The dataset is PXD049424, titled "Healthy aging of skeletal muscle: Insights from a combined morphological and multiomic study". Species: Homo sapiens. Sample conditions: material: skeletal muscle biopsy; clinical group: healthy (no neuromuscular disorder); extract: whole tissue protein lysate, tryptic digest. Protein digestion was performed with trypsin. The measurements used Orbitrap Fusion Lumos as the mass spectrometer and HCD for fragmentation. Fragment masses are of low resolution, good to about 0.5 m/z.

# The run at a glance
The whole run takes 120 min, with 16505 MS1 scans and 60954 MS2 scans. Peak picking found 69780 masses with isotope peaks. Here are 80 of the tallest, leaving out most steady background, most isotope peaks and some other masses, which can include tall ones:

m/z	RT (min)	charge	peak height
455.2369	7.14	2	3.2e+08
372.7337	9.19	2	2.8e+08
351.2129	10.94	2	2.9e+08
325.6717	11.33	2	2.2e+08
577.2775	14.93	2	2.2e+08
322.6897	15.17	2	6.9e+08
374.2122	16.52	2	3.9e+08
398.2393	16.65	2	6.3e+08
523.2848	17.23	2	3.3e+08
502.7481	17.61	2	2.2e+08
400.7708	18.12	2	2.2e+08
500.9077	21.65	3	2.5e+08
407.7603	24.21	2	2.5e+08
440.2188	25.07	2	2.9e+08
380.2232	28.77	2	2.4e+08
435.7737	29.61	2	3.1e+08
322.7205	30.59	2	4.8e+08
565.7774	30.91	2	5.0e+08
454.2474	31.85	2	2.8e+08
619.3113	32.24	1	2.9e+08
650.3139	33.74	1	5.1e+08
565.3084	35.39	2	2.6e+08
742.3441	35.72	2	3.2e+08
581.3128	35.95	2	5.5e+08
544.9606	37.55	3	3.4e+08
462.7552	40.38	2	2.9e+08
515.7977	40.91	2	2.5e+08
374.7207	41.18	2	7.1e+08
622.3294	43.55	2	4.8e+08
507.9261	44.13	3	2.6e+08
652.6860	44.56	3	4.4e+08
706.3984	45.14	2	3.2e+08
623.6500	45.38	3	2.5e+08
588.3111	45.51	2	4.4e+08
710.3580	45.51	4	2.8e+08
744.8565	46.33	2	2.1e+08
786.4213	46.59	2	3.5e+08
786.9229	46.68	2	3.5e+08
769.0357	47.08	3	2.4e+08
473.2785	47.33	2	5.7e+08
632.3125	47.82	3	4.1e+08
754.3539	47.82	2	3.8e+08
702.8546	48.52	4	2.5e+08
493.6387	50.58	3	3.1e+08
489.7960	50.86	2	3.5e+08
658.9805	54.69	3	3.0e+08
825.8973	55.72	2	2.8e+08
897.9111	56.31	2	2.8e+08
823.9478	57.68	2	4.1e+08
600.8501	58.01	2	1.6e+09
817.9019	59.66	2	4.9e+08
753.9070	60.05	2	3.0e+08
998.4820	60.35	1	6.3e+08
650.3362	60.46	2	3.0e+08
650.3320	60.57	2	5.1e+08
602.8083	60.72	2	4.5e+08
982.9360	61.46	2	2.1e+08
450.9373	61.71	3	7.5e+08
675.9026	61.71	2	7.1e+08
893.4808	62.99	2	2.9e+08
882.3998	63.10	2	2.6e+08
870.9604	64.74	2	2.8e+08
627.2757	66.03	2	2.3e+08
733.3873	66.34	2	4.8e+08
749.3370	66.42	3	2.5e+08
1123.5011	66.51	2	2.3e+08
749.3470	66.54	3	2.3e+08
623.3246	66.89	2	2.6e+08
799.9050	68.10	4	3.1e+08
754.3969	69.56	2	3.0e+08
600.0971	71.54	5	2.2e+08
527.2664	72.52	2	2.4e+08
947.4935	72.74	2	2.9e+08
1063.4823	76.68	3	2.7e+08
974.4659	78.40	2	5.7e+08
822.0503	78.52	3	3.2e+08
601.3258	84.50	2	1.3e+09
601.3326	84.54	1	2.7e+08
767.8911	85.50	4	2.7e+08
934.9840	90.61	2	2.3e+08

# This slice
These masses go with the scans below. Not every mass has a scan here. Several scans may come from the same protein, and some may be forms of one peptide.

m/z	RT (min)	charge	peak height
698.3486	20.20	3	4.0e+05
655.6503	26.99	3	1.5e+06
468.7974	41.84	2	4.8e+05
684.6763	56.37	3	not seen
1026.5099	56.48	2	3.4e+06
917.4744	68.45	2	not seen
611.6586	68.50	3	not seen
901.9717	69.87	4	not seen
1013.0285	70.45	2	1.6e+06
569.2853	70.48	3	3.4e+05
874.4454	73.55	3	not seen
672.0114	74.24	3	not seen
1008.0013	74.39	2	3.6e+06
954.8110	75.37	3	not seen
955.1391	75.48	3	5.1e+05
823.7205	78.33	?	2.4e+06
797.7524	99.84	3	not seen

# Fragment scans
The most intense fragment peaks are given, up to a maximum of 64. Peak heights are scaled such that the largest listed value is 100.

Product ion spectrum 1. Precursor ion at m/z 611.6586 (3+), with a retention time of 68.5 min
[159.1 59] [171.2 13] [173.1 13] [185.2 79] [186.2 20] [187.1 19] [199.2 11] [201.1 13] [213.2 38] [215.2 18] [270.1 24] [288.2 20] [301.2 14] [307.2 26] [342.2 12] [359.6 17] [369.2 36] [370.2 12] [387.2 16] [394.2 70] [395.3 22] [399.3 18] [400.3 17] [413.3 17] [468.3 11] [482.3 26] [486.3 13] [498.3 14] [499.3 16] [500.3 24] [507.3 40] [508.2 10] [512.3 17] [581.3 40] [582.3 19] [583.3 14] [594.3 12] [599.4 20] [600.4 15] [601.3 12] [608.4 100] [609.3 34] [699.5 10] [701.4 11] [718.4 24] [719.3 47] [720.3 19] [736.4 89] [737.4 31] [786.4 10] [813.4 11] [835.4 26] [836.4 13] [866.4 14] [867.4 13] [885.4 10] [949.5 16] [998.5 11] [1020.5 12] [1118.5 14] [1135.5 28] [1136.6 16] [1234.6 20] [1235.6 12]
Candidates:
1) LVWTVVDANVQTLSC[+57.0215]K - high
Protein: Titin (TTN, Q8WZ42)
Peak labels:
307.2 y2
394.2 y3
507.3 y4
608.4 y5
736.4 y6
835.4 y7
949.5 y8
1020.5 y9
1135.5 y10
1234.6 y11
213.2 b2
399.3 b3
500.3 b4
599.4 b5
813.4 b7
998.5 b9
719.3 y6-17
1118.5 y10-17
482.3 b4-18
581.3 b5-18
185.2 a2
159.1 imm. W
395.3 y3 iso1
508.2 y4 iso1
582.3 b5-18 iso1
609.3 y5 iso1
720.3 y6-17 iso1
737.4 y6 iso1
836.4 y7 iso1
1136.6 y10 iso1
1235.6 y11 iso1

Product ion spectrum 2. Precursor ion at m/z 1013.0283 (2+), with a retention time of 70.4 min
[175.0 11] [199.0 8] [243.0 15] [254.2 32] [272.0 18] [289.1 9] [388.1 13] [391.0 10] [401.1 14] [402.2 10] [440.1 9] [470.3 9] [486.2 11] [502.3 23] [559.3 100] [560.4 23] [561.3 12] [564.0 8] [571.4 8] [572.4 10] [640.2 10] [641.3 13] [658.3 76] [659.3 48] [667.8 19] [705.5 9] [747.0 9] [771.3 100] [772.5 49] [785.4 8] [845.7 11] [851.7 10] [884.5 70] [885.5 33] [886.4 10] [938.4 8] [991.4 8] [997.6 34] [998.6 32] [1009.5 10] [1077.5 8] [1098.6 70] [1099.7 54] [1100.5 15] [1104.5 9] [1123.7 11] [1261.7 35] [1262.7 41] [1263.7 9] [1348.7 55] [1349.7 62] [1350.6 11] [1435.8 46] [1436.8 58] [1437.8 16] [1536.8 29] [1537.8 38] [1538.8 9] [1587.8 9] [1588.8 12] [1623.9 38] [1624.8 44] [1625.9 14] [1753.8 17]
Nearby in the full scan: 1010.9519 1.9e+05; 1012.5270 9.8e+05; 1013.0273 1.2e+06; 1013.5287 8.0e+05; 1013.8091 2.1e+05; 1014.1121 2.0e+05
Candidates: no peptide assigned

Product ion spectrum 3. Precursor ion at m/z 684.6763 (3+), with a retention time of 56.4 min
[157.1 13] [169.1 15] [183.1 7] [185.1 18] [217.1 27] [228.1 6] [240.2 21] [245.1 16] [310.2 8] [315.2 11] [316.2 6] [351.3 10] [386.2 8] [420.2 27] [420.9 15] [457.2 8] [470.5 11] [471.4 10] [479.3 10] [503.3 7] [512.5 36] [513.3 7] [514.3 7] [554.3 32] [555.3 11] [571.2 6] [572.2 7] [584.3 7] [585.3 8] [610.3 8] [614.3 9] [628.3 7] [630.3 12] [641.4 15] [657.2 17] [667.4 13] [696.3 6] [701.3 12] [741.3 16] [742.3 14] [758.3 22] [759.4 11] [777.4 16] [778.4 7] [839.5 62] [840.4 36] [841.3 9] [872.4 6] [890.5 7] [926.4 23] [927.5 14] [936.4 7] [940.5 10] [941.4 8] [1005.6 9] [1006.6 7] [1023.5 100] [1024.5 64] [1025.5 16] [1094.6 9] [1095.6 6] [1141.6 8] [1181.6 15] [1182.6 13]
Candidates:
1) IMAENAAGISAPSPTSPFYK - high
Protein: Titin (TTN, Q8WZ42)
Peak labels:
310.2 y2
457.2 y3
554.3 y4
641.4 y5
742.3 y6
839.5 y7
420.2 y7^2
926.4 y8
1023.5 y9
512.5 y9^2
1094.6 y10
1181.6 y11
245.1 b2
630.3 b6
701.3 b7
758.3 b8
872.4 b18^2
1005.6 y9-18
667.4 y13-18^2
940.5 b10-18
217.1 a2
555.3 y4 iso1
759.4 b8 iso1
840.4 y7 iso1
927.5 y8 iso1
1024.5 y9 iso1
1095.6 y10 iso1
1182.6 y11 iso1

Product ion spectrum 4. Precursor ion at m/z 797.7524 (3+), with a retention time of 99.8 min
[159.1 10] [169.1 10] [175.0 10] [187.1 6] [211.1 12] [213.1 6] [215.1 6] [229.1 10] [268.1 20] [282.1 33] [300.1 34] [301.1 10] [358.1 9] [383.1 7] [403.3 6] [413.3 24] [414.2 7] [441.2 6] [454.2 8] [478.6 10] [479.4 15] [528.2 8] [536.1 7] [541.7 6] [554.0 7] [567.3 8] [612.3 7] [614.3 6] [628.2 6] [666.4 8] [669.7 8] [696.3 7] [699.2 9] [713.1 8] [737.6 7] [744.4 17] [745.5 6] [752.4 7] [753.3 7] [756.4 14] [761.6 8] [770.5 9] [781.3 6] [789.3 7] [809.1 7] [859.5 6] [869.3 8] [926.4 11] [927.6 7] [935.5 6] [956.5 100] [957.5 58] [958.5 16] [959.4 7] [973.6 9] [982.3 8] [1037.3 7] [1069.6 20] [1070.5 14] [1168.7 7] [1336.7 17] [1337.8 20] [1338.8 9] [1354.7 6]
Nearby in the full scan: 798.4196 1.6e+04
Candidates:
1) [+27.9949]-ISAINDAGVGEPAVIPDVEIVER - medium
2) IS[+27.9949]AINDAGVGEPAVIPDVEIVER - very low
Protein: Titin (TTN, Q8WZ42)
Peak labels (top candidate):
175.0 y1
403.3 y3
744.4 y6
859.5 y7
956.5 y8
1069.6 y9
1168.7 y10
1336.7 y12
229.1 b2
300.1 b3
413.3 b4
770.5 b8
869.3 b9
926.4 b10
528.2 b11^2
211.1 b2-18
282.1 b3-18
696.3 b7-17
752.4 b8-18
614.3 a6
414.2 b4 iso1
745.5 y6 iso1
927.6 b10 iso1
957.5 y8 iso1
1070.5 y9 iso1

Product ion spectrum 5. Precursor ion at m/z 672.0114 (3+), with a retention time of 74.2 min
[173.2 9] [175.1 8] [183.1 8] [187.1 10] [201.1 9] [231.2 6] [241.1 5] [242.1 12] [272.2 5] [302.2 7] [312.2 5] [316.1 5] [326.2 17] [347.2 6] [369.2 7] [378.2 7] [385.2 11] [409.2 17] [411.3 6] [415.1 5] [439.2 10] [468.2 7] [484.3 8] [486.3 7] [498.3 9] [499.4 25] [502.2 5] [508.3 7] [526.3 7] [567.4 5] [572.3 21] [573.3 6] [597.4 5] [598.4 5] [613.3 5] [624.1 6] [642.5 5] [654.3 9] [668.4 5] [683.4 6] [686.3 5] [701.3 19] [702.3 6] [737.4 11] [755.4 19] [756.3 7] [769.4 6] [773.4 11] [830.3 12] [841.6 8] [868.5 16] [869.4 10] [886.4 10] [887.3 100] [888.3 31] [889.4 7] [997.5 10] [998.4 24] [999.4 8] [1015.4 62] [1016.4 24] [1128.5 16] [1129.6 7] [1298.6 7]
Candidates:
1) VTEATITGLIQGEEYSFR - high
Protein: Titin (TTN, Q8WZ42)
Peak labels:
175.1 y1
409.2 y3
572.3 y4
701.3 y5
830.3 y6
887.3 y7
1015.4 y8
508.3 y8^2
1128.5 y9
1298.6 y11
201.1 b2
502.2 b5
773.4 b8
886.4 b9
997.5 y8-18
998.4 y8-17
183.1 b2-18
312.2 b3-18
484.3 b5-18
597.4 b6-18
755.4 b8-18
868.5 b9-18
173.2 a2
302.2 a3
573.3 y4 iso1
702.3 y5 iso1
756.3 b8-18 iso1
869.4 b9-18 iso1
888.3 y7 iso1
1016.4 y8 iso1
1129.6 y9 iso1

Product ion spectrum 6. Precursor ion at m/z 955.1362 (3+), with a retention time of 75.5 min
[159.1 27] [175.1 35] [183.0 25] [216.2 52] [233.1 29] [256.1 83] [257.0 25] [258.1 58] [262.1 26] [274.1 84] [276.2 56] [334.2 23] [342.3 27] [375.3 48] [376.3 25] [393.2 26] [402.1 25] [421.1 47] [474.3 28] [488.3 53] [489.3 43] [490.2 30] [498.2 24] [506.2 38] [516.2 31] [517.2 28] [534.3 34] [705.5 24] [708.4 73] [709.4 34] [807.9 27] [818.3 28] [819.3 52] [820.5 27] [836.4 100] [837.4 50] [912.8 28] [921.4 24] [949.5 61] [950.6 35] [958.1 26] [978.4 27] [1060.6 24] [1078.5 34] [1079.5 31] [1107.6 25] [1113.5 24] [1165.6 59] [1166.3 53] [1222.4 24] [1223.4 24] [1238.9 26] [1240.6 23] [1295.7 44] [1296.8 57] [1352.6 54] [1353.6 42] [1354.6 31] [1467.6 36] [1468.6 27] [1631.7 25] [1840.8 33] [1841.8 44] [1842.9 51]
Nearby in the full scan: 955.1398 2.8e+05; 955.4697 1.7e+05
Candidates:
1) SSVFLSWSKPIYDGGC[+57.0215]EIQ[+0.9840]GYIVEK - low
Protein: Titin (TTN, Q8WZ42), if the peptide is right
Peak labels:
276.2 y2
375.3 y3
488.3 y4
708.4 y6
837.4 y7
1079.5 y9
1296.8 y11
1631.7 y14
1841.8 y16
921.4 y16^2
1165.6 y20^2
1222.4 y21^2
1295.7 y22^2
175.1 b2
274.1 b3
421.1 b4
534.3 b5
1078.5 b19^2
256.1 b3-18
393.2 a4
1113.5 y19-17^2 or y19-18^2
159.1 imm. W
709.4 y6 iso1
1842.9 y16 iso1

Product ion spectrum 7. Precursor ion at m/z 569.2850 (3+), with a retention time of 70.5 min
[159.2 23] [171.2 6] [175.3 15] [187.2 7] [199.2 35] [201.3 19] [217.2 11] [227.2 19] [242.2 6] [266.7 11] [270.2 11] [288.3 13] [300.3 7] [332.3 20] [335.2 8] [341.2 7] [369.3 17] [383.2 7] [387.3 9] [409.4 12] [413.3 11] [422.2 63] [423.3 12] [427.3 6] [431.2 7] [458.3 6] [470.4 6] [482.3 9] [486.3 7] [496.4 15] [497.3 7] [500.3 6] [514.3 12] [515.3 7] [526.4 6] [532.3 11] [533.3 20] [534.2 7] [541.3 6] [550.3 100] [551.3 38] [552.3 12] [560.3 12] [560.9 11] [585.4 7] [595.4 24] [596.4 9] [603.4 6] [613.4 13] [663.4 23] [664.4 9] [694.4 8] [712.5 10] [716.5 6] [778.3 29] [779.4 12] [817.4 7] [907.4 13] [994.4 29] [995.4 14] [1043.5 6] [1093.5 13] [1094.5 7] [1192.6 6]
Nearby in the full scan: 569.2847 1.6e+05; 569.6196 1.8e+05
Candidates:
1) LLWTVVSEDIQSC[+57.0215]R - fairly high
Protein: Titin (TTN, Q8WZ42)
Peak labels:
175.3 y1
335.2 y2
422.2 y3
550.3 y4
663.4 y5
332.3 y5^2
778.3 y6
907.4 y7
994.4 y8
1093.5 y9
1192.6 y10
227.2 b2
413.3 b3
514.3 b4
613.4 b5
712.5 b6
1043.5 b9
532.3 y4-18
533.3 y4-17
496.4 b4-18
595.4 b5-18
694.4 b6-18
199.2 a2
486.3 a4
585.4 a5
159.2 imm. W
423.3 y3 iso1
497.3 b4-18 iso1
534.2 y4-17 iso1
551.3 y4 iso1
596.4 b5-18 iso1
664.4 y5 iso1
779.4 y6 iso1
995.4 y8 iso1
1094.5 y9 iso1

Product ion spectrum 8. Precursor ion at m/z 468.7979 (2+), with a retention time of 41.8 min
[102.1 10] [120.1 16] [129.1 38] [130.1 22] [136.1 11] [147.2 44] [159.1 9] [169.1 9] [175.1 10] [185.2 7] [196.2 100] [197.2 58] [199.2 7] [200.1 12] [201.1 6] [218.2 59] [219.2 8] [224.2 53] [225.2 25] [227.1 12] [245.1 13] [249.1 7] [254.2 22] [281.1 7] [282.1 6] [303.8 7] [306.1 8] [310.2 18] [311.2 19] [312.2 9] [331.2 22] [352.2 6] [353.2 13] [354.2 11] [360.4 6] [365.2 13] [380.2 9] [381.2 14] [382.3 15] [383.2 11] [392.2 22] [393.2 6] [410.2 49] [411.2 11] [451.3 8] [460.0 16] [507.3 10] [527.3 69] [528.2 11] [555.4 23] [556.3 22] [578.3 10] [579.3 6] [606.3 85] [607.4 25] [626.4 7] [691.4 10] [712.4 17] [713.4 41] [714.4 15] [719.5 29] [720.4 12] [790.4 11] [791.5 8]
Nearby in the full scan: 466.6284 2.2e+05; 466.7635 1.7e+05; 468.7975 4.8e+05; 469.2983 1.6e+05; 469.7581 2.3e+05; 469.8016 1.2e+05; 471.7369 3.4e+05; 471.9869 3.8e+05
Candidates:
1) QLS[-18.0106]VPVIAK - very low
Protein: Titin (TTN, Q8WZ42), if the peptide is right
Peak labels:
147.2 y1
218.2 y2
331.2 y3
527.3 y5
626.4 y6
311.2 b3
410.2 b4
507.3 b5
606.3 b6
719.5 b7
790.4 b8
129.1 y1-18
200.1 y2-18
224.2 b2-18
392.2 b4-18
578.3 a6
460.0 precursor-18^2
411.2 b4 iso1
528.2 y5 iso1
607.4 b6 iso1
720.4 b7 iso1

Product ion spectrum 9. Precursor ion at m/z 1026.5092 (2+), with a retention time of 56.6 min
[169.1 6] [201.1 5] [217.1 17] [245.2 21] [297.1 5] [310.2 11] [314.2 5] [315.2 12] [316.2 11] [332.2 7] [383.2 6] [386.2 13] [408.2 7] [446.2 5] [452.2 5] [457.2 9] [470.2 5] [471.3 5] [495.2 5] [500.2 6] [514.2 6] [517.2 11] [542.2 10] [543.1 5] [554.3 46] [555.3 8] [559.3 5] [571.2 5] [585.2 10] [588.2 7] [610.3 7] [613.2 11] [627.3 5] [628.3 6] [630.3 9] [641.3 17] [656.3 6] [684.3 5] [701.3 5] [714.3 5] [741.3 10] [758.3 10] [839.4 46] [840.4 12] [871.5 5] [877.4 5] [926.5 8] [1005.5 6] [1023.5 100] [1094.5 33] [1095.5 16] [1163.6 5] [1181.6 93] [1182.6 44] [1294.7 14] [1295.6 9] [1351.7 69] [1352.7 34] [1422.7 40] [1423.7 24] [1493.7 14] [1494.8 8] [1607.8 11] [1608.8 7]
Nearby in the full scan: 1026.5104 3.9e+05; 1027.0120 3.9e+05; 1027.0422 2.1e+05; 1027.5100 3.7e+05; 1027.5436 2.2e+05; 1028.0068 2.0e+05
Same neutral mass as scan 3, at another charge and at about the same time. Recurring here: scan 3's y3, y4, y5, y7, y8, y9, y10 and y11.
Candidates:
1) IMAENAAGISAPSPTSPFYK - high
Protein: Titin (TTN, Q8WZ42)
Peak labels:
310.2 y2
457.2 y3
554.3 y4
641.3 y5
839.4 y7
926.5 y8
1023.5 y9
1094.5 y10
1181.6 y11
1294.7 y12
1351.7 y13
1422.7 y14
1493.7 y15
1607.8 y16
245.2 b2
316.2 b3
559.3 b5
630.3 b6
701.3 b7
758.3 b8
871.5 b9
1005.5 y9-18
1163.6 y11-18
542.2 b5-17
613.2 b6-17
684.3 b7-17
741.3 b8-17
217.1 a2
543.1 b5-17 iso1
555.3 y4 iso1
840.4 y7 iso1
1095.5 y10 iso1
1182.6 y11 iso1
1295.6 y12 iso1
1352.7 y13 iso1
1423.7 y14 iso1
1494.8 y15 iso1
1608.8 y16 iso1

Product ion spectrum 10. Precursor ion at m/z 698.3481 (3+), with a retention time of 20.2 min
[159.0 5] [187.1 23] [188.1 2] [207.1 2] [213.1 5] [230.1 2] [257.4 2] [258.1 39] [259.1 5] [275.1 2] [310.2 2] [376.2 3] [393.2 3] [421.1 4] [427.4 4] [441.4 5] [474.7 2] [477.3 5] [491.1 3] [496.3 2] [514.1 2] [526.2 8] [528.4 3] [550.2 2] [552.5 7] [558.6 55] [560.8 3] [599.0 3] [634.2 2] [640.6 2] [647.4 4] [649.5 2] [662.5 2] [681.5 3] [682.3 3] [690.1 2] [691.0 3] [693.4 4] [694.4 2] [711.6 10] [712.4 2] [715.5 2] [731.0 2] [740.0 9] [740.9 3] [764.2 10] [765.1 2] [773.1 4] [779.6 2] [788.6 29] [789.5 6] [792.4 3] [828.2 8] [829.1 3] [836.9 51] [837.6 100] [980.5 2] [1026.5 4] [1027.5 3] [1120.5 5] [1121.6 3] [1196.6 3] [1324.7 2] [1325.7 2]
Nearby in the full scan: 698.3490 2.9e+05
Candidates:
1) DAAYPPGPPSNPHVTDTTKK - high
Protein: Titin (TTN, Q8WZ42)
Peak labels:
275.1 y2
376.2 y3
477.3 y4
693.4 y6
792.4 y7
1026.5 y9
1324.7 y12
711.6 y13^2
740.0 y14^2
788.6 y15^2
836.9 y16^2
558.6 y16^3
187.1 b2
258.1 b3
421.1 b4
828.2 y16-18^2
159.0 a2
230.1 a3
393.2 a4
694.4 y6 iso1
1027.5 y9 iso1
1325.7 y12 iso1

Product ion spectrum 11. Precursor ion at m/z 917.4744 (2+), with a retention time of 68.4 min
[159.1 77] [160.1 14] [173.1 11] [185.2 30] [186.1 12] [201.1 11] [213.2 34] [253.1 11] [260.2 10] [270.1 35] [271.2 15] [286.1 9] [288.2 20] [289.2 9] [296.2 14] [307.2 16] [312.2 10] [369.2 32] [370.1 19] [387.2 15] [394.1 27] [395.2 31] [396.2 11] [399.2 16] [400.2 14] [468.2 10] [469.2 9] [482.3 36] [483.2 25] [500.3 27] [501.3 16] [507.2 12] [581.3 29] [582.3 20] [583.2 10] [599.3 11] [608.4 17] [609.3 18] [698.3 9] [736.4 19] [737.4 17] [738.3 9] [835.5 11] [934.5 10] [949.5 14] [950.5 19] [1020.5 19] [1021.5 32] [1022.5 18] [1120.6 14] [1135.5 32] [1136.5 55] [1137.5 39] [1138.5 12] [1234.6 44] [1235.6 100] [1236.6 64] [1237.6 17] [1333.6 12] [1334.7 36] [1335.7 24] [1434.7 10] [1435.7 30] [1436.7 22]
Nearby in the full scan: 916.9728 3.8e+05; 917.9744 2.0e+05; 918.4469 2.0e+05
Against scan 1, this peptide measures about 0.98 Da heavier. Shared peaks include that scan's b4, b5, y2, y3, y4, y5, y6 and y7.
Candidates:
1) LVWTVVDAN[+0.9840]VQTLSC[+57.0215]K - medium
2) LVWTVVDANVQ[+0.9840]TLSC[+57.0215]K - very low
Protein: Titin (TTN, Q8WZ42)
Peak labels (top candidate):
307.2 y2
394.1 y3
507.2 y4
608.4 y5
736.4 y6
835.5 y7
950.5 y8
1021.5 y9
1136.5 y10
1235.6 y11
1334.7 y12
1435.7 y13
213.2 b2
399.2 b3
500.3 b4
599.3 b5
698.3 b6
482.3 b4-18
581.3 b5-18
185.2 a2
159.1 imm. W
1022.5 y9 iso1
1137.5 y10 iso1
1236.6 y11 iso1
1335.7 y12 iso1
1436.7 y13 iso1

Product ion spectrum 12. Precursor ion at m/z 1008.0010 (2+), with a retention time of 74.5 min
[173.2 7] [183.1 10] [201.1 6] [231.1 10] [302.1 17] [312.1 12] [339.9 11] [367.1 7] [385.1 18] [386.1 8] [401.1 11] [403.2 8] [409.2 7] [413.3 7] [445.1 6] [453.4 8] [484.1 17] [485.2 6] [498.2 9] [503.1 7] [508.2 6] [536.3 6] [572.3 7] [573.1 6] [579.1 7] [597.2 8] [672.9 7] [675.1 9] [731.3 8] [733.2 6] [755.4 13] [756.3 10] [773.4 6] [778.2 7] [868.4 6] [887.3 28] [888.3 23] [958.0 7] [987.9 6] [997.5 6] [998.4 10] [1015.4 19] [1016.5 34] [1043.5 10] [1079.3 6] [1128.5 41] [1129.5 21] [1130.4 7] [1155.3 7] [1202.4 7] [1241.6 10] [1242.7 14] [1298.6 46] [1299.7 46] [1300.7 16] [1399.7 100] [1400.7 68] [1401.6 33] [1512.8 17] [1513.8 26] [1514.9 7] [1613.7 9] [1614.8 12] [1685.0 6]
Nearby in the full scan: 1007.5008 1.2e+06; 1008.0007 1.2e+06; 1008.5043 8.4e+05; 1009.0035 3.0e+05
Candidates:
1) VTEATITGLIQGEEYSFR picked at isotope +1 - medium
2) VTEATITGLIQ[+0.9840]GEEYSFR - very low
Protein: Titin (TTN, Q8WZ42)
Peak labels (top candidate):
409.2 y3
572.3 y4
887.3 y7
1015.4 y8
1128.5 y9
1241.6 y10
1298.6 y11
1399.7 y12
1512.8 y13
1613.7 y14
958.0 y17^2
201.1 b2
401.1 b4
773.4 b8
997.5 y8-18
183.1 b2-18
312.1 b3-18
484.1 b5-18
597.2 b6-18
755.4 b8-18
868.4 b9-18
173.2 a2
302.1 a3
998.4 precursor-18^2
485.2 b5-18 iso1
1129.5 y9 iso1
1299.7 y11 iso1
1400.7 y12 iso1

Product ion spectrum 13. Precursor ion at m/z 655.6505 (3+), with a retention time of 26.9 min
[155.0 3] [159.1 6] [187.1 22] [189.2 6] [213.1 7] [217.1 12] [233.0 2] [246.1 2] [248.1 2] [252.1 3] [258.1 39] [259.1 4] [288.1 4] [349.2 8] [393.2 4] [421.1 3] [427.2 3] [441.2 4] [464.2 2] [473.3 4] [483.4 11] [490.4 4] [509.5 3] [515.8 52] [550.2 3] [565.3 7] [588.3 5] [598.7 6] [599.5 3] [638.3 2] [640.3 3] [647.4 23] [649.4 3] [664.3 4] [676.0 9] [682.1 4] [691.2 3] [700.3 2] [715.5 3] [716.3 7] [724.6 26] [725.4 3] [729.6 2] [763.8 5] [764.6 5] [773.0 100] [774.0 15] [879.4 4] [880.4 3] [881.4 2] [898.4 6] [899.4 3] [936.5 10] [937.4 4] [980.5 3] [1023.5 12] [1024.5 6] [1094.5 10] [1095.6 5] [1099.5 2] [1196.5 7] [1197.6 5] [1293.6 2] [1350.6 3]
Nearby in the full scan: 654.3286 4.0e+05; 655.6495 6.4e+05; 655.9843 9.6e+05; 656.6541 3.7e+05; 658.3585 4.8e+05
Relative to scan 10, this peptide measures about 128.09 Da lighter. The peaks in common include that scan's b2, b3 and b4. Moved by the same mass: that scan's y3 to 248.1 (y2 here), y4 to 349.2 (y3 here), y6 to 565.3 (y5 here), y7 to 664.3 (y6 here), y9 to 898.4 (y8 here).
Candidates:
1) DAAYPPGPPSNPHVTDTTK - high
Protein: Titin (TTN, Q8WZ42)
Peak labels:
248.1 y2
349.2 y3
464.2 y4
565.3 y5
664.3 y6
898.4 y8
1099.5 y10
550.2 y10^2
1196.5 y11
598.7 y11^2
1293.6 y12
647.4 y12^2
1350.6 y13
676.0 y13^2
724.6 y14^2
483.4 y14^3
773.0 y15^2
515.8 y15^3
187.1 b2
258.1 b3
421.1 b4
159.1 a2
899.4 y8 iso1
1197.6 y11 iso1

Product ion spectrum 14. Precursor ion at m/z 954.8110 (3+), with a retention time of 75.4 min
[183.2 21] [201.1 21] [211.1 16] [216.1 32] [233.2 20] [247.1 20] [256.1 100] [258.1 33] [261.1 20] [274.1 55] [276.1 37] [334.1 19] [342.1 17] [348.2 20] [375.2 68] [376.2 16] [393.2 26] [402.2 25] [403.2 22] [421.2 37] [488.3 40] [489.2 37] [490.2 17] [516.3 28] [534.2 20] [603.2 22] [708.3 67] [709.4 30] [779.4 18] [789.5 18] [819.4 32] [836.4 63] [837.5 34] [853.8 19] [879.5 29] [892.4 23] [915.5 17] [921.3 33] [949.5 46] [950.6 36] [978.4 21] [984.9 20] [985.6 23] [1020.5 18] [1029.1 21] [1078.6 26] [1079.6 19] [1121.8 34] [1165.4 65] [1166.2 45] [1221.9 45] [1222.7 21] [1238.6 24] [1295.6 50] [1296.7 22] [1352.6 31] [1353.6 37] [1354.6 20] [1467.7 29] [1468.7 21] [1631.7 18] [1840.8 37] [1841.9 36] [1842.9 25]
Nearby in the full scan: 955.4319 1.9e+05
Candidates:
1) SSVFLSWSKPIYDGGC[+57.0215]EIQGYIVEK - fairly high
Protein: Titin (TTN, Q8WZ42)
Peak labels:
276.1 y2
375.2 y3
488.3 y4
708.3 y6
836.4 y7
949.5 y8
1078.6 y9
1238.6 y10
1295.6 y11
1352.6 y12
1467.7 y13
1840.8 y16
921.3 y16^2
984.9 y17^2
1121.8 y19^2
1165.4 y20^2
1221.9 y21^2
274.1 b3
421.2 b4
211.1 b4^2
534.2 b5
258.1 y2-18
819.4 y7-17
256.1 b3-18
516.3 b5-18
603.2 b6-18
789.5 b7-18
393.2 a4
779.4 a7
376.2 y3 iso1
709.4 y6 iso1
837.5 y7 iso1
1079.6 y9 iso1
1296.7 y11 iso1
1468.7 y13 iso1
1841.9 y16 iso1

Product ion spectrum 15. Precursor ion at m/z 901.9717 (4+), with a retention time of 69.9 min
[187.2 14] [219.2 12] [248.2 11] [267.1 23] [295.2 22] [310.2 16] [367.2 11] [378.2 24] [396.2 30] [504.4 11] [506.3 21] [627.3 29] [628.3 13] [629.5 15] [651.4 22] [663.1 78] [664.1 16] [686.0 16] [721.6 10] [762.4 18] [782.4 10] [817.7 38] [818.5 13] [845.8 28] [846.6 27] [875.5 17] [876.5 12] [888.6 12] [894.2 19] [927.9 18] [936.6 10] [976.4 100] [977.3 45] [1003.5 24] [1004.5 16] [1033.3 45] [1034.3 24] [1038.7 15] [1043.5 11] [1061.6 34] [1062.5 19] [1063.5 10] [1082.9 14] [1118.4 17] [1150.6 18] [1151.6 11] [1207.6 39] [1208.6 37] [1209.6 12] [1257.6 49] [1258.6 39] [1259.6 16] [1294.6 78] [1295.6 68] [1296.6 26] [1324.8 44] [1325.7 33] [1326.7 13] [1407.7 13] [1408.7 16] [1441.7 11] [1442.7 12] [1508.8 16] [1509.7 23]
Candidates:
1) YGVGEPLESEPVLAVNPYGPPDPPKNPEVTTITK - fairly high
Protein: Titin (TTN, Q8WZ42)
Peak labels:
248.2 y2
888.6 y8
1324.8 y12
663.1 y12^2
817.7 y15^2
927.9 y17^2
976.4 y18^2
651.4 y18^3
1033.3 y19^2
1082.9 y20^2
1118.4 y21^2
506.3 b5
1061.6 b10
1257.6 b12
629.5 b12^2
1441.7 b14
1407.7 b27^2
1043.5 b10-18
1062.5 b10 iso1
1258.6 b12 iso1
1325.7 y12 iso1

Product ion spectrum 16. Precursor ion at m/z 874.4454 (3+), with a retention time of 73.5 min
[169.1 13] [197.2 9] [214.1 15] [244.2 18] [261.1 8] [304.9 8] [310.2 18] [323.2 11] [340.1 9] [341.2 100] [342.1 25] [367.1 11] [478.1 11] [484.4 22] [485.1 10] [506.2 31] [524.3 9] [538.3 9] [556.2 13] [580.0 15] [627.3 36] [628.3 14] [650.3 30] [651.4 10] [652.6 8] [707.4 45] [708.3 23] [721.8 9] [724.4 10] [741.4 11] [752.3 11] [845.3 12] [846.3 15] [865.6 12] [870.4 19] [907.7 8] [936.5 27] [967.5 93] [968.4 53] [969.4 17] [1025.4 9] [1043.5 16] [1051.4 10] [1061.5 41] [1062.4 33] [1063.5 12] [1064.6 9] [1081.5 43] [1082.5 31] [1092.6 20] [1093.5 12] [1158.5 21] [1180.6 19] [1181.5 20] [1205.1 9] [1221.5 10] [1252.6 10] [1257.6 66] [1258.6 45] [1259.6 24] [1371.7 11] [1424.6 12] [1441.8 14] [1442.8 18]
Against scan 15, this peptide measures about 983.54 Da lighter. The peaks in common include scan 15's b5, b10, b12 and b14. Shifted by that mass, divided by the ion's charge: scan 15's y12 to 341.2 (y3 here), y18^2 to 484.4 (y9^2 here).
Candidates:
1) YGVGEPLESEPVLAVNPYGPPDPPK - high
Protein: Titin (TTN, Q8WZ42)
Peak labels:
244.2 y2
341.2 y3
650.3 y6
707.4 y7
870.4 y8
967.5 y9
484.4 y9^2
1081.5 y10
1180.6 y11
506.2 b5
1061.5 b10
1158.5 b11
1257.6 b12
1441.8 b14
323.2 y3-18
1043.5 b10-18
845.3 b8 or y16^2
651.4 y6 iso1
708.3 y7 iso1
968.4 y9 iso1
1062.4 b10 iso1
1082.5 y10 iso1
1258.6 b12 iso1

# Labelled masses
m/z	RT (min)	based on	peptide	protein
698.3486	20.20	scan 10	DAAYPPGPPSNPHVTDTTKK	TTN
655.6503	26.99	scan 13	DAAYPPGPPSNPHVTDTTK	TTN
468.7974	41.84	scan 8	QLS[-18.0106]VPVIAK (only a guess)	TTN, if the peptide is right
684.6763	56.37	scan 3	IMAENAAGISAPSPTSPFYK	TTN
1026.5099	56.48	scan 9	IMAENAAGISAPSPTSPFYK	TTN
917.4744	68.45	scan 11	LVWTVVDAN[+0.9840]VQTLSC[+57.0215]K (site uncertain)	TTN
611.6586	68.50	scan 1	LVWTVVDANVQTLSC[+57.0215]K	TTN
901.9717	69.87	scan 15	YGVGEPLESEPVLAVNPYGPPDPPKNPEVTTITK	TTN
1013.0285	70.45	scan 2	unknown	-
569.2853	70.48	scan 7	LLWTVVSEDIQSC[+57.0215]R	TTN
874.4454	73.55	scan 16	YGVGEPLESEPVLAVNPYGPPDPPK	TTN
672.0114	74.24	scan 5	VTEATITGLIQGEEYSFR	TTN
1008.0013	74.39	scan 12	VTEATITGLIQGEEYSFR picked at isotope +1 (uncertain)	TTN
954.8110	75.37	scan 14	SSVFLSWSKPIYDGGC[+57.0215]EIQGYIVEK	TTN
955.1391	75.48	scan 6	SSVFLSWSKPIYDGGC[+57.0215]EIQ[+0.9840]GYIVEK (uncertain)	TTN, if the peptide is right
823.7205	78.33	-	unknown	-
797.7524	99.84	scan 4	[+27.9949]-ISAINDAGVGEPAVIPDVEIVER (site uncertain)	TTN

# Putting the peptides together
- Scans 1, 3, 4, 5, 7, 9, 10, 11, 12, 13, 14, 15 and 16: 10 peptides of Titin (TTN, Q8WZ42). These scans cover residues 21444-21457, 21595-21614, 21675-21697, 22562-22595, 22656-22675, 23030-23047, 23609-23624 and 23779-23803 of its 34350 residues. Scans 6 and 8 may belong here too.